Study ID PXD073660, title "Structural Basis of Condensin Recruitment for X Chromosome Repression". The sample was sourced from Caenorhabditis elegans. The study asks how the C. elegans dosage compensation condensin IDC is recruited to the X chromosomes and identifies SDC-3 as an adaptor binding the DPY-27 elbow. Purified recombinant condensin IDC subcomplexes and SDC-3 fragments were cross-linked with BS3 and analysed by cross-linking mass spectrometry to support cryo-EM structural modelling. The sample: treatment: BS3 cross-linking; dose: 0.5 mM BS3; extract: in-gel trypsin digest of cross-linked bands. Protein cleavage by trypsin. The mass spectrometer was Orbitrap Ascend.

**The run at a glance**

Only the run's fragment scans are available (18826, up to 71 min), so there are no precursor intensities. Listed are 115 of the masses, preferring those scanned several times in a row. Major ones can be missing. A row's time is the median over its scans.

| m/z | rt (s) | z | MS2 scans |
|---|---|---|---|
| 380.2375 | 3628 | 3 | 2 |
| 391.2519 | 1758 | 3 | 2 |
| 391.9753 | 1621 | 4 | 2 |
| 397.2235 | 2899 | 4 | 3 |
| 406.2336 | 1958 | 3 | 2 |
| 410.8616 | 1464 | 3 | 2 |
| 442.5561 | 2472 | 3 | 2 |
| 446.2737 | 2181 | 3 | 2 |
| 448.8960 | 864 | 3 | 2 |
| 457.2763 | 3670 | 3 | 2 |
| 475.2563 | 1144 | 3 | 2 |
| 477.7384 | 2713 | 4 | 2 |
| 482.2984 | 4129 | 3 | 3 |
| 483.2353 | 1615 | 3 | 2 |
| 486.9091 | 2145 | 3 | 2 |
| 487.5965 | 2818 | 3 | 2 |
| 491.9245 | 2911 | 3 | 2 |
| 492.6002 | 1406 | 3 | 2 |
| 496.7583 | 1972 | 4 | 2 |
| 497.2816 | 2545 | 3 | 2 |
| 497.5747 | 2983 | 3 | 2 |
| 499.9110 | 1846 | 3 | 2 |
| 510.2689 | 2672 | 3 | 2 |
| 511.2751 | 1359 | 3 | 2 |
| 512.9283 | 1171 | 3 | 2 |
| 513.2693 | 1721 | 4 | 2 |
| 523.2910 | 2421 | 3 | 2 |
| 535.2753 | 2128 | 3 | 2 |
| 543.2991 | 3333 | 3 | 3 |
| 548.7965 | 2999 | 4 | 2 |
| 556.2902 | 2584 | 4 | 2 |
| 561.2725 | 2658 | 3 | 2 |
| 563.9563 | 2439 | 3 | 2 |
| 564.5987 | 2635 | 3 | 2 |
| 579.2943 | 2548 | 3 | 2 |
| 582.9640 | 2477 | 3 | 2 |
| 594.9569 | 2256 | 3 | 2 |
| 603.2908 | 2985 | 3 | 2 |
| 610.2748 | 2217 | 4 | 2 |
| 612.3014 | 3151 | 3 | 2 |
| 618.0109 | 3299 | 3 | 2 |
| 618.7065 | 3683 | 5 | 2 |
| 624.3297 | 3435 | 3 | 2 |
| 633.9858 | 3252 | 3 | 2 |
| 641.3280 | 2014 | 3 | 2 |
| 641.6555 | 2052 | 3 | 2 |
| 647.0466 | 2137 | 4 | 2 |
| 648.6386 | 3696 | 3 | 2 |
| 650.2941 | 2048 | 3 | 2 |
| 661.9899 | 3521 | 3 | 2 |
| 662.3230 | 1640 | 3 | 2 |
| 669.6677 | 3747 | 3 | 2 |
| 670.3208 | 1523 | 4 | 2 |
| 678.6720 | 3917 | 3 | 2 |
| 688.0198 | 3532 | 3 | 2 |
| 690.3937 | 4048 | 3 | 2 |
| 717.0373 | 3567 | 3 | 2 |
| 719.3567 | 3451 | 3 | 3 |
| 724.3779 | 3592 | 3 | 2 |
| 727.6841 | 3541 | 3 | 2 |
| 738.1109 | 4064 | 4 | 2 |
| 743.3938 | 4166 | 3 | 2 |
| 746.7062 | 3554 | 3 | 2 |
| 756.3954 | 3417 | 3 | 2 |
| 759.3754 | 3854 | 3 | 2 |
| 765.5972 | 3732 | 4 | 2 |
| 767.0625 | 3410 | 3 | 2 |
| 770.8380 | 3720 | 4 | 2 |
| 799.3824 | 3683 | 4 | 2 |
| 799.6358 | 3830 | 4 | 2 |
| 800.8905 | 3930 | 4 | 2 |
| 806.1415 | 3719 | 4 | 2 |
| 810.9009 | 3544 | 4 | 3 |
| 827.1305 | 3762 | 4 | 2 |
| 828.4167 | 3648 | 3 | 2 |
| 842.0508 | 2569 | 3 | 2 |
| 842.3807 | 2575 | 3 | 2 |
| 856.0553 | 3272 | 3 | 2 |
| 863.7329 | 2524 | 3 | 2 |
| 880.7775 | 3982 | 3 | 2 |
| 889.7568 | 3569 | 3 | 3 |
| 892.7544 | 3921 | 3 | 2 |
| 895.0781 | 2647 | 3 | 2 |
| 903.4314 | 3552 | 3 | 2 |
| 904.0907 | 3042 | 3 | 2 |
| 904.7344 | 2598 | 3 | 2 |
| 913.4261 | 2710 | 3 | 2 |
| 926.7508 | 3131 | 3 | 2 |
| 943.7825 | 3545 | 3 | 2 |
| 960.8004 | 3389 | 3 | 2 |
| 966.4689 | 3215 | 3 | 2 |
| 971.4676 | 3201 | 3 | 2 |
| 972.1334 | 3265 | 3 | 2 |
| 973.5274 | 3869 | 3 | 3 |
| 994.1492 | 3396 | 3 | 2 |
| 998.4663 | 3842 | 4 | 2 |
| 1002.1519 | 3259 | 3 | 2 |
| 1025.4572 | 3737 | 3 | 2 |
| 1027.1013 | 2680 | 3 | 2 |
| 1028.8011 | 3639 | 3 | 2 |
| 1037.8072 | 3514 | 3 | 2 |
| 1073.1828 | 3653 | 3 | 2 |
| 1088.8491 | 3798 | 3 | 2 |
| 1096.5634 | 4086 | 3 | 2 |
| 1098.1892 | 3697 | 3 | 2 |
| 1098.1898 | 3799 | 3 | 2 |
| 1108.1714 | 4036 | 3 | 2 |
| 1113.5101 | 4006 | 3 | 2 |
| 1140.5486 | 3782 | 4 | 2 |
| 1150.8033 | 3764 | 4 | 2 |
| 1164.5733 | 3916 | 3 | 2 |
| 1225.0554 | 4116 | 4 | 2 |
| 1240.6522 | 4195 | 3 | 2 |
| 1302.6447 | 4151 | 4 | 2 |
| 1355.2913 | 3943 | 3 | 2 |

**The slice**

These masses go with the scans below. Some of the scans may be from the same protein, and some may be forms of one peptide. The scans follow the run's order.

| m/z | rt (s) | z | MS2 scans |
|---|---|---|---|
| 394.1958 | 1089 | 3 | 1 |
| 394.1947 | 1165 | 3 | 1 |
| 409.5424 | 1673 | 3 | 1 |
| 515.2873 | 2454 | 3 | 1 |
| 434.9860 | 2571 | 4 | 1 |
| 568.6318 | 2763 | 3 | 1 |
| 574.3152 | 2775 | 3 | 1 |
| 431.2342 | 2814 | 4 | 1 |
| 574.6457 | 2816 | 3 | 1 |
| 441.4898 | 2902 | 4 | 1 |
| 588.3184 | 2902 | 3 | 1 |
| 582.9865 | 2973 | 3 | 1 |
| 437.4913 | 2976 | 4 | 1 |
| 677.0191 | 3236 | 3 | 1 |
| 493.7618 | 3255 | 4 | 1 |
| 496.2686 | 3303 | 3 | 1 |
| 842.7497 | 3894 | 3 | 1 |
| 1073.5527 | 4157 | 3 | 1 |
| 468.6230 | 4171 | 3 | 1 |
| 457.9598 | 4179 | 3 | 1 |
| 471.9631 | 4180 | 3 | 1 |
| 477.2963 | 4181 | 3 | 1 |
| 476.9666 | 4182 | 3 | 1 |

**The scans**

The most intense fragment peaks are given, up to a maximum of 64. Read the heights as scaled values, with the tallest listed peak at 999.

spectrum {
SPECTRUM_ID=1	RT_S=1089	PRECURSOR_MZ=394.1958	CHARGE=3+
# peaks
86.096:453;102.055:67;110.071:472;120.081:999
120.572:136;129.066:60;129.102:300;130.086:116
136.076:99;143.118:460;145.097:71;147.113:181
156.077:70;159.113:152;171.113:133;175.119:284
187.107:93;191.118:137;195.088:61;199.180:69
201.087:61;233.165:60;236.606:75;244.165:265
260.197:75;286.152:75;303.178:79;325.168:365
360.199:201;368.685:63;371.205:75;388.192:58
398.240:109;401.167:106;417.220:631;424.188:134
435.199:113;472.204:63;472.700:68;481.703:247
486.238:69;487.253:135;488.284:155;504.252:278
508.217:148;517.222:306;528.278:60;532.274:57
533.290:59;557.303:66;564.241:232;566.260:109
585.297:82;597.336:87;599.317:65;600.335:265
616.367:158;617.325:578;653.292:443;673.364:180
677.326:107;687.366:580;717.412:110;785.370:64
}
Fragment ions:
175.12  y1
303.18  y2
360.20  y3
417.22  y4
504.25  y5
435.20  b4
564.24  b5
677.33  b6
286.15  y2-NH3
486.24  y5-H2O
388.19  precursor-H2O+++
86.10  Imm-L/I
102.06  Imm-E
110.07  Imm-H
First choice: DS(-18.01)LHELSGGQR, probability 0.40 / D(-18.01)SLHELSGGQR, probability 0.40 / DSLHE(-18.01)LSGGQR, probability 0.05
The doubt is over which residue is modified.

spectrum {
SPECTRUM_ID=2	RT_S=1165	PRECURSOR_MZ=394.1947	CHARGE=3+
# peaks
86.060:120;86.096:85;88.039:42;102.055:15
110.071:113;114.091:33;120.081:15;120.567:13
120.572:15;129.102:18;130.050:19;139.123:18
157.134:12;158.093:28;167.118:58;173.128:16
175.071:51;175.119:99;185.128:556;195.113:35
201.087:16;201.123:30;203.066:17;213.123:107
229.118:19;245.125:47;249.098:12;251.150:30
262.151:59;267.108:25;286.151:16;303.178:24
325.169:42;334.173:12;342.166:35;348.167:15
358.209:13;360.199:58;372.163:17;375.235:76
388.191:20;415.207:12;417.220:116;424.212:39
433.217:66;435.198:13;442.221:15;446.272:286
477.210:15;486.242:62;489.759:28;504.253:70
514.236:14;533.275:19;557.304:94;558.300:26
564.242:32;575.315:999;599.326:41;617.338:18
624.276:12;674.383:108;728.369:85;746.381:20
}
Fragment ions: nothing assigned
First choice: none found

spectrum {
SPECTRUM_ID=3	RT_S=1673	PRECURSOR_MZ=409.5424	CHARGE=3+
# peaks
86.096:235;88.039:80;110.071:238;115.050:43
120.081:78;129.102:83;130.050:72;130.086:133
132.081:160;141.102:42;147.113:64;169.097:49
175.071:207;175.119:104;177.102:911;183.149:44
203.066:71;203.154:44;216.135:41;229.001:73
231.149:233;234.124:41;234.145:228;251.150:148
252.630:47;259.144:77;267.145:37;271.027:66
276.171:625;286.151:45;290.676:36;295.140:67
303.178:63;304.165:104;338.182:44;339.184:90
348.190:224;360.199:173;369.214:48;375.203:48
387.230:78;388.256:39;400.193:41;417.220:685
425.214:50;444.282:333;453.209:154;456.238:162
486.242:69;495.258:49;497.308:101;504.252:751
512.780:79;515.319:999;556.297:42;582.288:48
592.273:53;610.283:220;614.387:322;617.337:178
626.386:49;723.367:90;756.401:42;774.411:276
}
Fragment ions:
175.12  y1
303.18  y2
360.20  y3
417.22  y4
504.25  y5
252.63  y5++
617.34  y6
610.28  b5
723.37  b6
286.15  y2-NH3
400.19  y4-NH3
486.24  y5-H2O
592.27  b5-H2O
582.29  a5
338.18  int. SLH
86.10  Imm-L/I
88.04  Imm-D
110.07  Imm-H
First choice: (+28.03)-DSLHELSGGQR, probability 0.90

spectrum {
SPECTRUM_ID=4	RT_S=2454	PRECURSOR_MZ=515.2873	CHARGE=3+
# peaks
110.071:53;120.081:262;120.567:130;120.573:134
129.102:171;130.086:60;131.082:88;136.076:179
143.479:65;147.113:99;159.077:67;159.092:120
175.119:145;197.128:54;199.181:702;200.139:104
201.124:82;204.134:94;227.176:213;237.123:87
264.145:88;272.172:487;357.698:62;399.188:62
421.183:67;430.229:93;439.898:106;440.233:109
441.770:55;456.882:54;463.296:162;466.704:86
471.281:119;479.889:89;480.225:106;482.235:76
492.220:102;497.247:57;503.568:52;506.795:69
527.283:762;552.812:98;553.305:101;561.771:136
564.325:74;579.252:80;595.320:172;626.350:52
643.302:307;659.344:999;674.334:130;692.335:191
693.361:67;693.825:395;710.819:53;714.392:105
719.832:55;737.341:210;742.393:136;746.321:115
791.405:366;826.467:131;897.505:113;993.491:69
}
Fragment ions:
147.11  y1
204.13  y2
430.23  y4
527.28  y5
264.15  y5++
626.35  y6
826.47  y8
897.51  y9
553.31  y11++
659.34  y13++
439.90  y13+++
227.18  b2
129.10  y1-H2O
130.09  y1-NH3
199.18  a2
421.18  int. PDAH
492.22  int. PDAHA
579.25  int. PDAHAS
110.07  Imm-H
440.23  y13+++ isotope
First choice: LLPDAHASLVPPEGK, probability 0.99

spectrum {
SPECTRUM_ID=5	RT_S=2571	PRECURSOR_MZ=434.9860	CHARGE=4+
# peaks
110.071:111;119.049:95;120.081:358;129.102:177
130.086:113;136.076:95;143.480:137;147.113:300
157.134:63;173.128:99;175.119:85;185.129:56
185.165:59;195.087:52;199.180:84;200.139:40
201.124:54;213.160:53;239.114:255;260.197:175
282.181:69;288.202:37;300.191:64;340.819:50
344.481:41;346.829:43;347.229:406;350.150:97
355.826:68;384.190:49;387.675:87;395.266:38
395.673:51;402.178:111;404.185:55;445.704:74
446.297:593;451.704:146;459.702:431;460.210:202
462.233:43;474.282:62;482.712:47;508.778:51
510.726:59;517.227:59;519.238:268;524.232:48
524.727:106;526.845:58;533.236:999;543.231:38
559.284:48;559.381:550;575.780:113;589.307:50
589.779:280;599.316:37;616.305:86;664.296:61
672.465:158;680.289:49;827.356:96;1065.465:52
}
Fragment ions:
147.11  y1
260.20  y2
347.23  y3
446.30  y4
559.38  y5
672.47  y6
239.11  b2
395.67  b6++
459.70  b7++
1065.47  b8
533.24  b8++
355.83  b8+++
589.78  b9++
129.10  y1-H2O
130.09  y1-NH3
524.23  b8-H2O++
524.73  b8-NH3++
173.13  int. SL-CO
185.17  int. IV-CO
201.12  int. SL
213.16  int. IV
282.18  int. IVS-H2O
300.19  int. IVS
543.23  int. H(+15.99)NQF
110.07  Imm-H
120.08  Imm-F
First choice: THFHH(+15.99)NQFIIVSLK, probability 0.35 / THFH(+15.99)HNQFIIVSLK, probability 0.35
The doubt is over which residue is modified.

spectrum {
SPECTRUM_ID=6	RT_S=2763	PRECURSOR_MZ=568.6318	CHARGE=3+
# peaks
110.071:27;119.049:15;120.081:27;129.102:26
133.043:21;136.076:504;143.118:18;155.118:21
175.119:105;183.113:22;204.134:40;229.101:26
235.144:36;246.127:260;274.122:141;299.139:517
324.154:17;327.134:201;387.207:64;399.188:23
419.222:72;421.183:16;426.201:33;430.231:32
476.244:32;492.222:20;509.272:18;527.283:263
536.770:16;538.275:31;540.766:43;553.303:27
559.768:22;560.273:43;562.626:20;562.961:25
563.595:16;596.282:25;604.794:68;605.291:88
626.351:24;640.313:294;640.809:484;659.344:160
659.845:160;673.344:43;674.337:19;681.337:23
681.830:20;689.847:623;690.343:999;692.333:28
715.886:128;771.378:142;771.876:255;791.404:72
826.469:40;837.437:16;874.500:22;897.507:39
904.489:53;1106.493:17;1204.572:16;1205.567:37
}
Compared with scan 4, the neutral mass is about 160.03 Da heavier. Shared peaks include that scan's y2, y4, y5, y6, y8, y9, y11++ and y13++. Moved by the same mass: scan 4's b2 to 387.21 (b3 here).
Fragment ions:
204.13  y2
430.23  y4
527.28  y5
626.35  y6
826.47  y8
897.51  y9
553.30  y11++
659.34  y13++
715.89  y14++
274.12  b2
387.21  b3
129.10  y1-H2O
509.27  y5-H2O
133.04  a1
246.13  a2
562.63  precursor-H2O+++
562.96  precursor-NH3+++
110.07  Imm-H
659.85  y13++ isotope
First choice: C(+57.02)LLPDAHASLVPPEGK, probability 0.99

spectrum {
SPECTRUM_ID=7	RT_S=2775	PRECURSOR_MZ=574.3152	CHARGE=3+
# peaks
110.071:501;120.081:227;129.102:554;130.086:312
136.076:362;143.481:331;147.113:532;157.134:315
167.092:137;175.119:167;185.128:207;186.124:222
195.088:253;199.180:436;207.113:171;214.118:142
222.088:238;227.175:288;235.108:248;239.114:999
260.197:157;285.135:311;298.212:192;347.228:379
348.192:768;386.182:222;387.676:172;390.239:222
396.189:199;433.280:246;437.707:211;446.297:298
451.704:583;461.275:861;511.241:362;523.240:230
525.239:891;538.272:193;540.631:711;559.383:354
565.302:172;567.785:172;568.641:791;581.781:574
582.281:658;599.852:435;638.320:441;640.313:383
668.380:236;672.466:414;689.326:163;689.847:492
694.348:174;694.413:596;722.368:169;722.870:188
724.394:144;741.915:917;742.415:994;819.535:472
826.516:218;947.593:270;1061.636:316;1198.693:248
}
Fragment ions:
147.11  y1
260.20  y2
347.23  y3
446.30  y4
559.38  y5
672.47  y6
819.54  y7
947.59  y8
1061.64  y9
1198.69  y10
599.85  y10++
668.38  y11++
741.92  y12++
540.63  y13+++
239.11  b2
386.18  b3
523.24  b4
387.68  b6++
451.70  b7++
525.24  b8++
581.78  b9++
638.32  b10++
129.10  y1-H2O
130.09  y1-NH3
722.37  b12-H2O++
568.64  precursor-NH3+++
199.18  int. II-CO
227.18  int. II
285.14  int. HF
110.07  Imm-H
120.08  Imm-F
582.28  b9++ isotope
722.87  b12-H2O++ isotope
742.42  y12++ isotope
First choice: THFHHNQFIIVSLK, probability 0.99

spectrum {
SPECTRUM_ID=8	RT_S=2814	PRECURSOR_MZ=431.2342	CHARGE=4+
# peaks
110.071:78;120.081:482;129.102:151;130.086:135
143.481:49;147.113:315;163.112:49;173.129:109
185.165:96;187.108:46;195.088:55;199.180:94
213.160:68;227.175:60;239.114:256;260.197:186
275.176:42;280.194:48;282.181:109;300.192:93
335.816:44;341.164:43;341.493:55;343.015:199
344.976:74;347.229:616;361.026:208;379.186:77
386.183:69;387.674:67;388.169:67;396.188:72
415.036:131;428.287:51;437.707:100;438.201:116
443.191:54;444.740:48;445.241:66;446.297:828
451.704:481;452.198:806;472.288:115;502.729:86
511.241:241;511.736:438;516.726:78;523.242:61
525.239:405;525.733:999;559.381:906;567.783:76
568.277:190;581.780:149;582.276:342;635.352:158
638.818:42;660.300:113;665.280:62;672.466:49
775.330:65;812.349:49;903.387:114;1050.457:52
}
Compared with scan 7, this peptide measures about 0.98 Da heavier. Shared peaks include that scan's b3, b4, y1, y2, y3, y4, y5 and y6. Shifted by that mass, divided by the ion's charge: scan 7's b6++ to 388.17, b7++ to 452.20, b8++ to 525.73, b9++ to 582.28, b10++ to 638.82.
Fragment ions:
147.11  y1
260.20  y2
347.23  y3
446.30  y4
559.38  y5
280.19  y5++
672.47  y6
239.11  b2
386.18  b3
523.24  b4
660.30  b5
775.33  b6
388.17  b6++
903.39  b7
452.20  b7++
1050.46  b8
525.73  b8++
582.28  b9++
638.82  b10++
129.10  y1-H2O
130.09  y1-NH3
428.29  y4-H2O
443.19  b7-H2O++
516.73  b8-H2O++
185.17  int. IV-CO
187.11  int. VS
199.18  int. II-CO
213.16  int. IV
227.18  int. II
282.18  int. IVS-H2O
300.19  int. IVS
110.07  Imm-H
120.08  Imm-F
First choice: THFHHN(+0.98)QFIIVSLK, probability 0.85 / THFHHNQ(+0.98)FIIVSLK, probability 0.15
The doubt is over which residue is modified.

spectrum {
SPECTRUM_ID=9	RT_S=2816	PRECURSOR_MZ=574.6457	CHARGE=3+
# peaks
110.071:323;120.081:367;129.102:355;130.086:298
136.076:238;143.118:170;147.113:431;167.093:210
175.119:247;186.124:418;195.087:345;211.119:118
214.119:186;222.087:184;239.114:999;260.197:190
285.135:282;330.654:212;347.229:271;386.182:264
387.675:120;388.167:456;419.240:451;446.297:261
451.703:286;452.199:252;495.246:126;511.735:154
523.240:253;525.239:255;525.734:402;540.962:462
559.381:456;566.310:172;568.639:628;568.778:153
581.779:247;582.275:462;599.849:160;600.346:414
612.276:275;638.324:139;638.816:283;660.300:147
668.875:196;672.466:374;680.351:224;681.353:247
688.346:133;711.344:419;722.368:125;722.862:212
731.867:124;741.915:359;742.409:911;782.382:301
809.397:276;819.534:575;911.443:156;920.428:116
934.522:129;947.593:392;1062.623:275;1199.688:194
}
Same neutral mass as scan 8, in a different charge state and at about the same time. Recurring here: scan 8's b9++, b10++, y1, y2, y3, y4, y5 and y6.
Fragment ions:
147.11  y1
260.20  y2
347.23  y3
446.30  y4
559.38  y5
672.47  y6
819.53  y7
947.59  y8
1062.62  y9
1199.69  y10
600.35  y10++
668.88  y11++
742.41  y12++
540.96  y13+++
239.11  b2
386.18  b3
523.24  b4
660.30  b5
330.65  b5++
388.17  b6++
452.20  b7++
525.73  b8++
582.28  b9++
638.82  b10++
688.35  b11++
731.87  b12++
129.10  y1-H2O
130.09  y1-NH3
722.86  b12-H2O++
211.12  a2
495.25  a4
568.64  precursor-H2O+++
285.14  int. HF
110.07  Imm-H
120.08  Imm-F
First choice: THFHHN(+0.98)QFIIVSLK, probability 0.80 / THFHHNQ(+0.98)FIIVSLK, probability 0.10
The doubt is over which residue is modified.

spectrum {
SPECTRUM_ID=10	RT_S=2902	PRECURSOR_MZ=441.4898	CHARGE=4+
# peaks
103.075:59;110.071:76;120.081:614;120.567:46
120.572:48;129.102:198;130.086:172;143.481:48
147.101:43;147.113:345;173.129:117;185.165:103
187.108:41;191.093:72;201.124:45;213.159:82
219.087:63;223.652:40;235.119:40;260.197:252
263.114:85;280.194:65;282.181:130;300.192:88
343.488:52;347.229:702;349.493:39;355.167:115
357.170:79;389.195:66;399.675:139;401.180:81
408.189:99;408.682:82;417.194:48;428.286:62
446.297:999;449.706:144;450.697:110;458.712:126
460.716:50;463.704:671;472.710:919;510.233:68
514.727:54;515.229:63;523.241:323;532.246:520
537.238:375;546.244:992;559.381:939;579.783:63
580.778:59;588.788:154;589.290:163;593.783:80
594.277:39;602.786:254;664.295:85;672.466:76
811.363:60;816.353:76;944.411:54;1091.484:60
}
Compared with scan 7, the neutral mass is about 42.01 Da heavier. Recurring here: scan 7's y1, y2, y3, y4, y5 and y6. Moved by the same mass, divided by the ion's charge: that scan's b6++ to 408.68, b7++ to 472.71, b8++ to 546.24, b9++ to 602.79.
Fragment ions:
147.11  y1
260.20  y2
347.23  y3
446.30  y4
223.65  y4++
559.38  y5
280.19  y5++
672.47  y6
816.35  b6
408.68  b6++
944.41  b7
472.71  b7++
1091.48  b8
546.24  b8++
602.79  b9++
129.10  y1-H2O
130.09  y1-NH3
428.29  y4-H2O
263.11  b2-H2O
399.68  b6-H2O++
463.70  b7-H2O++
537.24  b8-H2O++
593.78  b9-H2O++
594.28  b9-NH3++
173.13  int. SL-CO
185.17  int. IV-CO
187.11  int. VS
201.12  int. SL
213.16  int. IV
282.18  int. IVS-H2O
300.19  int. IVS
110.07  Imm-H
120.08  Imm-F
First choice: (+42.01)-THFHHNQFIIVSLK, probability 0.80

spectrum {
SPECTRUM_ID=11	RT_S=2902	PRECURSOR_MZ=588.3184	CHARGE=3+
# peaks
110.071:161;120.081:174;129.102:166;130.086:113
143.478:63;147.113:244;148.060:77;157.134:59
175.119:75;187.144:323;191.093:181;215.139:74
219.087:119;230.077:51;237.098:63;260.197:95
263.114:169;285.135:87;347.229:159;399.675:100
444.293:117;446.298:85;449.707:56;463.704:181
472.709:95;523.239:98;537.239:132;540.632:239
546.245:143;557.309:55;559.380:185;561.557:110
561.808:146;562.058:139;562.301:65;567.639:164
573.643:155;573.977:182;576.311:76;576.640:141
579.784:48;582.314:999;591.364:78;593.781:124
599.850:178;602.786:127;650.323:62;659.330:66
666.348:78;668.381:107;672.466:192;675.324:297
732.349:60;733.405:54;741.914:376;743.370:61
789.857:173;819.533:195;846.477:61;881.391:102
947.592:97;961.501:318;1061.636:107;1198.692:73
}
Compared with scan 7, this peptide measures about 42.01 Da heavier. The peaks in common include scan 7's y7, y8, y9, y10, y10++, y11++, y12++ and y13+++. Shifted by that mass, divided by the ion's charge: scan 7's b7++ to 472.71, b8++ to 546.25, b9++ to 602.79, b10++ to 659.33.
Fragment ions:
147.11  y1
260.20  y2
347.23  y3
446.30  y4
559.38  y5
672.47  y6
819.53  y7
947.59  y8
1061.64  y9
1198.69  y10
599.85  y10++
668.38  y11++
741.91  y12++
540.63  y13+++
472.71  b7++
546.25  b8++
602.79  b9++
659.33  b10++
129.10  y1-H2O
130.09  y1-NH3
215.14  y4-NH3++
733.41  y12-NH3++
263.11  b2-H2O
399.68  b6-H2O++
463.70  b7-H2O++
537.24  b8-H2O++
593.78  b9-H2O++
650.32  b10-H2O++
743.37  b12-H2O++
582.31  precursor-H2O+++
285.14  int. HF
110.07  Imm-H
120.08  Imm-F
First choice: (+42.01)-THFHHNQFIIVSLK, probability 0.75

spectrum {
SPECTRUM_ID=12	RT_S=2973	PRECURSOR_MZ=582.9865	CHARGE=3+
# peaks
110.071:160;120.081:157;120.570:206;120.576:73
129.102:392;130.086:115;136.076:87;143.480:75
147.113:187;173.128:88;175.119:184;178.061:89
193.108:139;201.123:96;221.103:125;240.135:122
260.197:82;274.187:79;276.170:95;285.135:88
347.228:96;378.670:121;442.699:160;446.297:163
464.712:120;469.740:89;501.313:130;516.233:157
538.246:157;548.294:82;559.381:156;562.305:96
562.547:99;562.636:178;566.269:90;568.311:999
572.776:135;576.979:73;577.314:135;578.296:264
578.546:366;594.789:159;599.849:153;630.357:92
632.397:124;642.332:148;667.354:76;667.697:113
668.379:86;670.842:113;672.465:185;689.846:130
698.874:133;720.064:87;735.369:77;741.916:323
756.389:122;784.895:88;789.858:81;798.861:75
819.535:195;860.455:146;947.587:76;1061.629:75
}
Against scan 7, this peptide measures about 26.01 Da heavier. Shared peaks include that scan's y5, y6, y7, y8, y9, y10++, y11++ and y12++. Shifted by that mass, divided by the ion's charge: that scan's b7++ to 464.71, b8++ to 538.25, b9++ to 594.79.
Fragment ions:
147.11  y1
260.20  y2
347.23  y3
446.30  y4
559.38  y5
672.47  y6
819.54  y7
947.59  y8
1061.63  y9
599.85  y10++
668.38  y11++
741.92  y12++
464.71  b7++
538.25  b8++
594.79  b9++
129.10  y1-H2O
130.09  y1-NH3
735.37  b12-H2O++
576.98  precursor-H2O+++
577.31  precursor-NH3+++
110.07  Imm-H
120.08  Imm-F
First choice: (+26.02)-THFHHNQFIIVSLK, probability 0.55

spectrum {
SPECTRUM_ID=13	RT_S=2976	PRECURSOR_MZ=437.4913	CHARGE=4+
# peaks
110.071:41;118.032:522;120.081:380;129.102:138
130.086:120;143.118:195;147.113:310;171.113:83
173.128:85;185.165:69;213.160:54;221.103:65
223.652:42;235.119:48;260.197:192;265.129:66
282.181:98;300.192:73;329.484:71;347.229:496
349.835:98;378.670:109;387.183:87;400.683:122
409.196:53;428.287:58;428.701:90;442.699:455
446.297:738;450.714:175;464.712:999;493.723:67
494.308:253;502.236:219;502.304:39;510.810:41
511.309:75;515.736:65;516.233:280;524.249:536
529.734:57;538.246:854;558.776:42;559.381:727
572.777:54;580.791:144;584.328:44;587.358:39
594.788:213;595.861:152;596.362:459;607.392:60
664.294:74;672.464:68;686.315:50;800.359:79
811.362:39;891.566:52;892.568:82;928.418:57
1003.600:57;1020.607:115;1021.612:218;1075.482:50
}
Relative to scan 7, this peptide measures about 26.01 Da heavier. The peaks in common include scan 7's y1, y2, y3, y4, y5 and y6. Shifted by that mass, divided by the ion's charge: scan 7's b2 to 265.13, b6++ to 400.68, b7++ to 464.71, b8++ to 538.25, b9++ to 594.79.
Fragment ions:
147.11  y1
260.20  y2
347.23  y3
446.30  y4
223.65  y4++
559.38  y5
672.46  y6
265.13  b2
686.32  b5
800.36  b6
400.68  b6++
928.42  b7
464.71  b7++
1075.48  b8
538.25  b8++
594.79  b9++
129.10  y1-H2O
130.09  y1-NH3
428.29  y4-H2O
529.73  b8-NH3++
185.17  int. IV-CO
213.16  int. IV
282.18  int. IVS-H2O
300.19  int. IVS
502.30  int. QFII
110.07  Imm-H
120.08  Imm-F
First choice: (+26.02)-THFHHNQFIIVSLK, probability 0.80

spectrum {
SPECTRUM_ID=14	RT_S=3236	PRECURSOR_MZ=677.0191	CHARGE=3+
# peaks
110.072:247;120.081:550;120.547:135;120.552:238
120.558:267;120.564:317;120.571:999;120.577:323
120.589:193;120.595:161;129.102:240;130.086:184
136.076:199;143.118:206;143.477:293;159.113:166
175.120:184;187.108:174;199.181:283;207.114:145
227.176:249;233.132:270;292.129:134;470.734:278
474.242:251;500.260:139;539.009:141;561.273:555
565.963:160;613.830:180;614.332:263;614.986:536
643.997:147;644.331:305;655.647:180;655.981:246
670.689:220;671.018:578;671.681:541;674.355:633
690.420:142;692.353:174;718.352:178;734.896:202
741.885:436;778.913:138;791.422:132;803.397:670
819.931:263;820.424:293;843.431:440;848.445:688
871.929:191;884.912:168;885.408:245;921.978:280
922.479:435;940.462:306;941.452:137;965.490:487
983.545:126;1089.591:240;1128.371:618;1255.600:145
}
Fragment ions: nothing assigned
First choice: no confident match

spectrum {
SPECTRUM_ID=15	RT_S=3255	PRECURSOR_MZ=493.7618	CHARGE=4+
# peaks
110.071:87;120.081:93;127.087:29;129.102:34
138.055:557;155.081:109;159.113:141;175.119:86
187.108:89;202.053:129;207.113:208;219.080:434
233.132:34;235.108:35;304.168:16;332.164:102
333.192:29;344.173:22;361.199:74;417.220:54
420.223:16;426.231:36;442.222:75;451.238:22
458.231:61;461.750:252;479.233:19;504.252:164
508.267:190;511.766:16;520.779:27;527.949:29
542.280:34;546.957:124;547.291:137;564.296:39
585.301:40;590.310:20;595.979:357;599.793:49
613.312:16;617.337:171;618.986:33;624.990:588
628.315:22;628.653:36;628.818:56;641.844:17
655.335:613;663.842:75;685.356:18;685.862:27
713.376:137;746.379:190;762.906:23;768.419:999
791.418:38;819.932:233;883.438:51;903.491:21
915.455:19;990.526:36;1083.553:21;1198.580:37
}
Relative to scan 3, this peptide measures about 745.41 Da heavier. The peaks in common include that scan's y1, y4, y5 and y6.
Fragment ions:
175.12  y1
417.22  y4
504.25  y5
617.34  y6
746.38  y7
883.44  y8
442.22  y8++
1083.55  y10
542.28  y10++
1198.58  y11
599.79  y11++
663.84  y12++
713.38  y13++
762.91  y14++
791.42  y15++
527.95  y15+++
819.93  y16++
546.96  y16+++
595.98  y17+++
624.99  y18+++
187.11  b2
547.29  b6
655.34  y12-NH3++
159.11  a2
207.11  int. SF-CO
235.11  int. SF
110.07  Imm-H
120.08  Imm-F
First choice: VSFGGVVKDSLHELSGGQR, probability 0.99

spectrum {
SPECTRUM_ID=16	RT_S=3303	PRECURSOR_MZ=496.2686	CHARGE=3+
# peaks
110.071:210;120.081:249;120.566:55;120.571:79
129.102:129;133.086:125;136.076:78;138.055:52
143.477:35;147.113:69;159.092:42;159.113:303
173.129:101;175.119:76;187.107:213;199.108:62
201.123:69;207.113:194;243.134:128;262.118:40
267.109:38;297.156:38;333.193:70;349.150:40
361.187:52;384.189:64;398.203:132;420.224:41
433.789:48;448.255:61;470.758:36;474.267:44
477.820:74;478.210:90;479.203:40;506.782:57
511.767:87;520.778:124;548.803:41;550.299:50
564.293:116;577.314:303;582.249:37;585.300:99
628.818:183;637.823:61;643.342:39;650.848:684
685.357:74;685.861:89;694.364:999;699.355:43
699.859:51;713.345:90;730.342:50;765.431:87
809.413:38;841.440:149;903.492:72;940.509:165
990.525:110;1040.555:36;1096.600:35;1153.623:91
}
Against scan 15, this peptide measures about 485.23 Da lighter. Recurring here: scan 15's b2. Shifted by that mass, divided by the ion's charge: scan 15's y8 to 398.20 (y3 here), y11 to 713.35 (y6 here), y13++ to 470.76 (y8++ here), y15++ to 548.80 (y10++ here), y16++ to 577.31 (y11++ here).
Fragment ions:
398.20  y3
713.35  y6
841.44  y7
940.51  y8
470.76  y8++
1096.60  y10
548.80  y10++
1153.62  y11
577.31  y11++
650.85  y12++
694.36  y13++
187.11  b2
243.13  y2-H2O
685.36  y13-H2O++
159.11  a2
173.13  int. SL-CO
201.12  int. SL
262.12  int. FGG
267.11  int. HE
349.15  int. SFGG
361.19  int. FGGV
110.07  Imm-H
120.08  Imm-F
685.86  y13-H2O++ isotope
First choice: VSFGGVVKDSLHEL, probability 0.99

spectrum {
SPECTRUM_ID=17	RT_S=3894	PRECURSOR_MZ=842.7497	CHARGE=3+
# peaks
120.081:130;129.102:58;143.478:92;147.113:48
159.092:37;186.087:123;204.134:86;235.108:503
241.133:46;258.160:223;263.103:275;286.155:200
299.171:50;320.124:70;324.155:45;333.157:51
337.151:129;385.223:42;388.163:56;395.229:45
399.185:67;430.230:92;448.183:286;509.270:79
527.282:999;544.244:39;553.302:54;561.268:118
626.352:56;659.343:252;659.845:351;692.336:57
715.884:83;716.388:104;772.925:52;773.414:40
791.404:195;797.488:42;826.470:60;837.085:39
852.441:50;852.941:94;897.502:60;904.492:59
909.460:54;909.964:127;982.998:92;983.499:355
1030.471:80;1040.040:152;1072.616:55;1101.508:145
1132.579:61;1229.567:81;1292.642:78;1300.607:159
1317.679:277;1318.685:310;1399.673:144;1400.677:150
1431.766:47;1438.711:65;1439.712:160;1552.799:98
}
Relative to scan 6, this peptide measures about 822.35 Da heavier. Recurring here: scan 6's y4, y5, y6, y8, y9, y11++, y13++ and y14++.
Fragment ions:
147.11  y1
204.13  y2
430.23  y4
527.28  y5
626.35  y6
826.47  y8
897.50  y9
553.30  y11++
1317.68  y13
659.34  y13++
715.88  y14++
852.44  y16++
909.96  y17++
983.50  y18++
1040.04  y19++
1132.58  y21++
263.10  b2
320.12  b3
448.18  b4
561.27  b5
129.10  y1-H2O
509.27  y5-H2O
544.24  b5-NH3
235.11  a2
186.09  int. GQ
299.17  int. GQI
324.16  int. PPE
333.16  int. FGQ
120.08  Imm-F
659.85  y13++ isotope
716.39  y14++ isotope
852.94  y16++ isotope
1318.69  y13 isotope
First choice: DFGQIFN(+0.98)C(+57.02)LLPDAHASLVPPEGK, probability 0.90

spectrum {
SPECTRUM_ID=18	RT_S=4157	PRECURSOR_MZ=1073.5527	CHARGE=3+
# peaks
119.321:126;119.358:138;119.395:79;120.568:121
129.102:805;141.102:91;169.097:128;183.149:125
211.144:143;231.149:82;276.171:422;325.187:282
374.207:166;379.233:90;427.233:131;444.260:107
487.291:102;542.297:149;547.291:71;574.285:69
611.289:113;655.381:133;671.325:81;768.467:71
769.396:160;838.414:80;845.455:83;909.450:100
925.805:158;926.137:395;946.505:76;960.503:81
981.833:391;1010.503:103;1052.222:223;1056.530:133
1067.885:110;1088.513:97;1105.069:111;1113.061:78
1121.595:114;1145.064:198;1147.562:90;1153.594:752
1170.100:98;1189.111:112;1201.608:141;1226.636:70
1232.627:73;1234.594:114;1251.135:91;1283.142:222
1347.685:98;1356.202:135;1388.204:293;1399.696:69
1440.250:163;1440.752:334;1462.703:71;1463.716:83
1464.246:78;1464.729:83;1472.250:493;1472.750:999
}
Fragment ions:
611.29  y5
838.41  y7
909.45  y8
1010.50  y9
1147.56  y10
574.29  y10++
1234.59  y11
1347.69  y12
1462.70  y13
1088.51  y20++
1145.06  y21++
1201.61  y22++
1283.14  y23++
1388.20  y25++
1472.25  y27++
981.83  y27+++
276.17  b2
444.26  b4
1105.07  b20++
129.10  y1-H2O
547.29  y5-CH4SO
845.46  y8-CH4SO
946.51  y9-CH4SO
1113.06  y21-CH4SO++
1251.14  y23-CH4SO++
1356.20  y25-CH4SO++
1440.25  y27-CH4SO++
1463.72  y27-NH3++
427.23  b4-NH3
1052.22  precursor-CH4SO+++
1067.89  precursor-NH3+++
374.21  int. PLY
379.23  int. PAPL
487.29  int. PLYI
542.30  int. PAPLY
655.38  int. PAPLYI
1440.75  y27-CH4SO++ isotope
1472.75  y27++ isotope
First choice: FKPAPLYILDEVDAALDLSHTANIGM(+15.99)M(+15.99)IK, probability 0.99

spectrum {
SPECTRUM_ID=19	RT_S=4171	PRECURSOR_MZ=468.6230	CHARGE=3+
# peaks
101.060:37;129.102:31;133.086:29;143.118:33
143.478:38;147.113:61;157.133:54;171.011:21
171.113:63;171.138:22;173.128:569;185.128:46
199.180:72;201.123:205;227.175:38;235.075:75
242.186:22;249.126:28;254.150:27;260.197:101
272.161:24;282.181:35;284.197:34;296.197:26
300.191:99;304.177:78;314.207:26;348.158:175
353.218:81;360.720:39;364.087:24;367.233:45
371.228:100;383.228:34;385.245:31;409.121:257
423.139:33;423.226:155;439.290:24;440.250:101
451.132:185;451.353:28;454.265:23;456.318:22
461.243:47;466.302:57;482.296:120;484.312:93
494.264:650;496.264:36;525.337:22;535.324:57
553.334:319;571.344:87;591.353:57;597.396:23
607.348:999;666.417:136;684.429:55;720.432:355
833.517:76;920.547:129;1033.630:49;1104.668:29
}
Fragment ions:
147.11  y1
260.20  y2
423.23  y3
494.26  y4
607.35  y5
304.18  y5++
720.43  y6
360.72  y6++
833.52  y7
920.55  y8
1033.63  y9
1104.67  y10
201.12  b2
300.19  b3
371.23  b4
484.31  b5
571.34  b6
684.43  b7
129.10  y1-H2O
242.19  y2-H2O
282.18  b3-H2O
353.22  b4-H2O
466.30  b5-H2O
553.33  b6-H2O
666.42  b7-H2O
173.13  a2
456.32  a5
143.12  int. VA-CO
157.13  int. AL-CO
171.11  int. VA
185.13  int. AL
199.18  int. LI-CO
227.18  int. LI
235.08  int. AM(+31.99)
254.15  int. ALS-H2O
272.16  int. ALS
284.20  int. LVA
296.20  int. LSL-H2O
314.21  int. LSL
348.16  int. LAM(+31.99)
385.25  int. ALSL
461.24  int. ILAM(+31.99)
First choice: SLVALSLILAM(+31.99)LK, probability 0.90

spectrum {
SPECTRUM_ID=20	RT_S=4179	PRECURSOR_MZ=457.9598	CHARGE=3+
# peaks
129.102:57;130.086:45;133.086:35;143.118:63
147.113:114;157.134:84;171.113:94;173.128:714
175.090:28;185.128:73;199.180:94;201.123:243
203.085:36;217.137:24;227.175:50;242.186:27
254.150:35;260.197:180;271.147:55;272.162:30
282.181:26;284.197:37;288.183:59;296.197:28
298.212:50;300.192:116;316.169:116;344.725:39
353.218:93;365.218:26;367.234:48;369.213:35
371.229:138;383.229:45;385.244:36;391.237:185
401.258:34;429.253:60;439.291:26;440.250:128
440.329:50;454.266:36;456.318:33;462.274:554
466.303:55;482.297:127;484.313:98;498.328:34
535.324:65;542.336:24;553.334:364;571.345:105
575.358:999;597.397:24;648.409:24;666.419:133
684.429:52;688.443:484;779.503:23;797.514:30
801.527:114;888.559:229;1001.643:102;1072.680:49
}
Relative to scan 19, this peptide measures about 31.99 Da lighter. The peaks in common include that scan's b2, b3, b4, b5, b6, b7, y1 and y2. Shifted by that mass, divided by the ion's charge: scan 19's y3 to 391.24, y4 to 462.27, y5 to 575.36, y5++ to 288.18, y6 to 688.44.
Fragment ions:
147.11  y1
260.20  y2
391.24  y3
462.27  y4
575.36  y5
288.18  y5++
688.44  y6
344.73  y6++
801.53  y7
888.56  y8
1001.64  y9
1072.68  y10
201.12  b2
300.19  b3
371.23  b4
484.31  b5
571.35  b6
684.43  b7
797.51  b8
129.10  y1-H2O
130.09  y1-NH3
242.19  y2-H2O
282.18  b3-H2O
353.22  b4-H2O
466.30  b5-H2O
553.33  b6-H2O
666.42  b7-H2O
779.50  b8-H2O
173.13  a2
456.32  a5
143.12  int. VA-CO
157.13  int. AL-CO
171.11  int. VA
175.09  int. AM-CO
185.13  int. AL
199.18  int. LI-CO
203.09  int. AM
227.18  int. LI
254.15  int. ALS-H2O
272.16  int. ALS
284.20  int. LVA
298.21  int. ILA
316.17  int. LAM
385.24  int. ALSL
429.25  int. ILAM
First choice: SLVALSLILAMLK, probability 0.99

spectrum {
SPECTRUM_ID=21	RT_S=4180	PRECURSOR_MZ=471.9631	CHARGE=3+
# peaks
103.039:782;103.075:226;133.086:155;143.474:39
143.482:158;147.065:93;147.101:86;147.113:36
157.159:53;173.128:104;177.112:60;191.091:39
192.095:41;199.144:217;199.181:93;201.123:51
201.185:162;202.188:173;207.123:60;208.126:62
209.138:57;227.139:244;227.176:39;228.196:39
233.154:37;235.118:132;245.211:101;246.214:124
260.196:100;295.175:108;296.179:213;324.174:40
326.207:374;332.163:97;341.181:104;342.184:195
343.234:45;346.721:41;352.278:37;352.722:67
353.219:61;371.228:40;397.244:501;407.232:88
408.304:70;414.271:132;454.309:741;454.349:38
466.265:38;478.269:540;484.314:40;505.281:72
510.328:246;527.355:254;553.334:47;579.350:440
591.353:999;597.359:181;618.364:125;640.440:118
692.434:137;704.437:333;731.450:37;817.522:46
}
Fragment ions:
147.11  y1
260.20  y2
407.23  y3
478.27  y4
591.35  y5
296.18  y5++
704.44  y6
352.72  y6++
817.52  y7
227.14  b2
326.21  b3
397.24  b4
510.33  b5
597.36  b6
343.23  y3-CH4SO
414.27  y4-CH4SO
527.36  y5-CH4SO
640.44  y6-CH4SO
579.35  b6-H2O
692.43  b7-H2O
199.14  a2
173.13  int. LS-CO
199.18  int. LI-CO
201.12  int. LS
227.18  int. LI
332.16  int. LAM(+15.99)
371.23  int. VALS
First choice: (+26.02)-SLVALSLILAM(+15.99)LK, probability 0.90

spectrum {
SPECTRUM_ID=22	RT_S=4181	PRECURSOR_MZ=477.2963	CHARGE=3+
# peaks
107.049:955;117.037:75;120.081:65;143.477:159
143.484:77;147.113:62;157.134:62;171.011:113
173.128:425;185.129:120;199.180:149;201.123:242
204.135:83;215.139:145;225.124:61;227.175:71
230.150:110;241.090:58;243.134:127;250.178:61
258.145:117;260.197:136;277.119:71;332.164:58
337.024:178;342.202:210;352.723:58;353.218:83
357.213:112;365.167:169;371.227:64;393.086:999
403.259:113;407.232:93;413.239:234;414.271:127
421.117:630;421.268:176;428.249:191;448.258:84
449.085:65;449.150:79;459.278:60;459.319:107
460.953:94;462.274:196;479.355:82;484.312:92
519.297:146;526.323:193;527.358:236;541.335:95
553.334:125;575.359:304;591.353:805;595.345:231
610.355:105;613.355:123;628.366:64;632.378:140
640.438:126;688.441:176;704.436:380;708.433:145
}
Relative to scan 21, the neutral mass is about 16.00 Da heavier. The peaks in common include scan 21's y1, y2, y3, y5, y6 and y6++. Shifted by that mass: scan 21's b2 to 243.13, b3 to 342.20, b4 to 413.24, b5 to 526.32, b6 to 613.36.
Fragment ions:
147.11  y1
260.20  y2
407.23  y3
591.35  y5
704.44  y6
352.72  y6++
243.13  b2
342.20  b3
413.24  b4
526.32  b5
613.36  b6
414.27  y4-CH4SO
527.36  y5-CH4SO
640.44  y6-CH4SO
225.12  b2-H2O
595.35  b6-H2O
708.43  b7-H2O
215.14  a2
332.16  int. LAM(+15.99)
371.23  int. VALS
First choice: (+42.01)-SLVALSLILAM(+15.99)LK, probability 0.90

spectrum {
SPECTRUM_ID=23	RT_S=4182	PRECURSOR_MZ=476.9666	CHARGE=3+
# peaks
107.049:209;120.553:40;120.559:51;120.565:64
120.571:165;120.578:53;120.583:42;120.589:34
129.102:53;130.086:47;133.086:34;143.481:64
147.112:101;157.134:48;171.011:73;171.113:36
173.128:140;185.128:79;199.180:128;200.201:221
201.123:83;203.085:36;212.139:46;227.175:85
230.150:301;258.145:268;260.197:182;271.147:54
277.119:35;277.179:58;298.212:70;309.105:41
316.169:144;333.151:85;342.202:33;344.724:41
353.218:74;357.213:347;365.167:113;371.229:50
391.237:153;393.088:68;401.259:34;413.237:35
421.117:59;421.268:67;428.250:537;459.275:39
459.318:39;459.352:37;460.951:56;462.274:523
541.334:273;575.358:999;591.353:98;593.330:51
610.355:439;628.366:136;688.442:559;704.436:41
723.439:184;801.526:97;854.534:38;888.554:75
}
Against scan 20, this peptide measures about 57.02 Da heavier. Recurring here: that scan's y2, y3, y4, y5, y6, y6++, y7 and y8. Shifted by that mass: that scan's b2 to 258.15, b3 to 357.21, b4 to 428.25, b5 to 541.33, b6 to 628.37.
Fragment ions:
147.11  y1
260.20  y2
391.24  y3
462.27  y4
575.36  y5
688.44  y6
344.72  y6++
801.53  y7
888.55  y8
258.15  b2
357.21  b3
428.25  b4
541.33  b5
628.37  b6
854.53  b8
129.10  y1-H2O
130.09  y1-NH3
610.36  b6-H2O
723.44  b7-H2O
230.15  a2
157.13  int. AL-CO
171.11  int. VA
173.13  int. LS-CO
185.13  int. AL
199.18  int. LI-CO
201.12  int. LS
203.09  int. AM
227.18  int. LI
298.21  int. ILA
316.17  int. LAM
371.23  int. VALS
First choice: (+57.02)-SLVALSLILAMLK, probability 0.75

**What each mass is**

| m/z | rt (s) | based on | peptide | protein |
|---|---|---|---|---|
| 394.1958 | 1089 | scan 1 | DS(-18.01)LHELSGGQR (site uncertain) | mix-1 |
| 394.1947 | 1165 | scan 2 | unlabelled | - |
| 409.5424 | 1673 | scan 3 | (+28.03)-DSLHELSGGQR | mix-1 |
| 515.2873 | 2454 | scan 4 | LLPDAHASLVPPEGK | mix-1 |
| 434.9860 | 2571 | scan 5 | THFHH(+15.99)NQFIIVSLK (only a guess) | mix-1, if the peptide is right |
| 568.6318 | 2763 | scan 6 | C(+57.02)LLPDAHASLVPPEGK | mix-1 |
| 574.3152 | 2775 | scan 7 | THFHHNQFIIVSLK | mix-1 |
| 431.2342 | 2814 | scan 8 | THFHHN(+0.98)QFIIVSLK (site uncertain) | mix-1 |
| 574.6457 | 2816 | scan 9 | THFHHN(+0.98)QFIIVSLK (site uncertain) | mix-1 |
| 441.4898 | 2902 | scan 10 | (+42.01)-THFHHNQFIIVSLK (uncertain) | mix-1, if the peptide is right |
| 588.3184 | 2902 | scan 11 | (+42.01)-THFHHNQFIIVSLK (uncertain) | mix-1, if the peptide is right |
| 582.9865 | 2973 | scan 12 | (+26.02)-THFHHNQFIIVSLK (uncertain) | mix-1, if the peptide is right |
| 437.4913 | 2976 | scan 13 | (+26.02)-THFHHNQFIIVSLK (uncertain) | mix-1, if the peptide is right |
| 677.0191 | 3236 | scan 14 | unlabelled | - |
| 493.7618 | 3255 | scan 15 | VSFGGVVKDSLHELSGGQR | mix-1 |
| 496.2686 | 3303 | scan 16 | VSFGGVVKDSLHEL | mix-1 |
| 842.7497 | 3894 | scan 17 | DFGQIFN(+0.98)C(+57.02)LLPDAHASLVPPEGK | mix-1 |
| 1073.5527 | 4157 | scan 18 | FKPAPLYILDEVDAALDLSHTANIGM(+15.99)M(+15.99)IK | mix-1 |
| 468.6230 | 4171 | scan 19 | SLVALSLILAM(+31.99)LK | mix-1 |
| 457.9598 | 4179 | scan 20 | SLVALSLILAMLK | mix-1 |
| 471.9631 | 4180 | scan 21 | (+26.02)-SLVALSLILAM(+15.99)LK | mix-1 |
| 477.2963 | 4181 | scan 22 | (+42.01)-SLVALSLILAM(+15.99)LK | mix-1 |
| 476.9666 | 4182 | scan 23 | (+57.02)-SLVALSLILAMLK (uncertain) | mix-1, if the peptide is right |

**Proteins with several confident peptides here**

- Scans 1, 3, 4, 6, 7, 8, 9, 15, 16, 17, 18, 19, 20, 21 and 22: 9 peptides of Mitotic chromosome and X-chromosome-associated protein mix-1 (mix-1, Q09591). These scans cover residues 1055-1077 and 1087-1161 of its 1244 residues. Scans 5, 10, 11, 12, 13 and 23 may belong here too.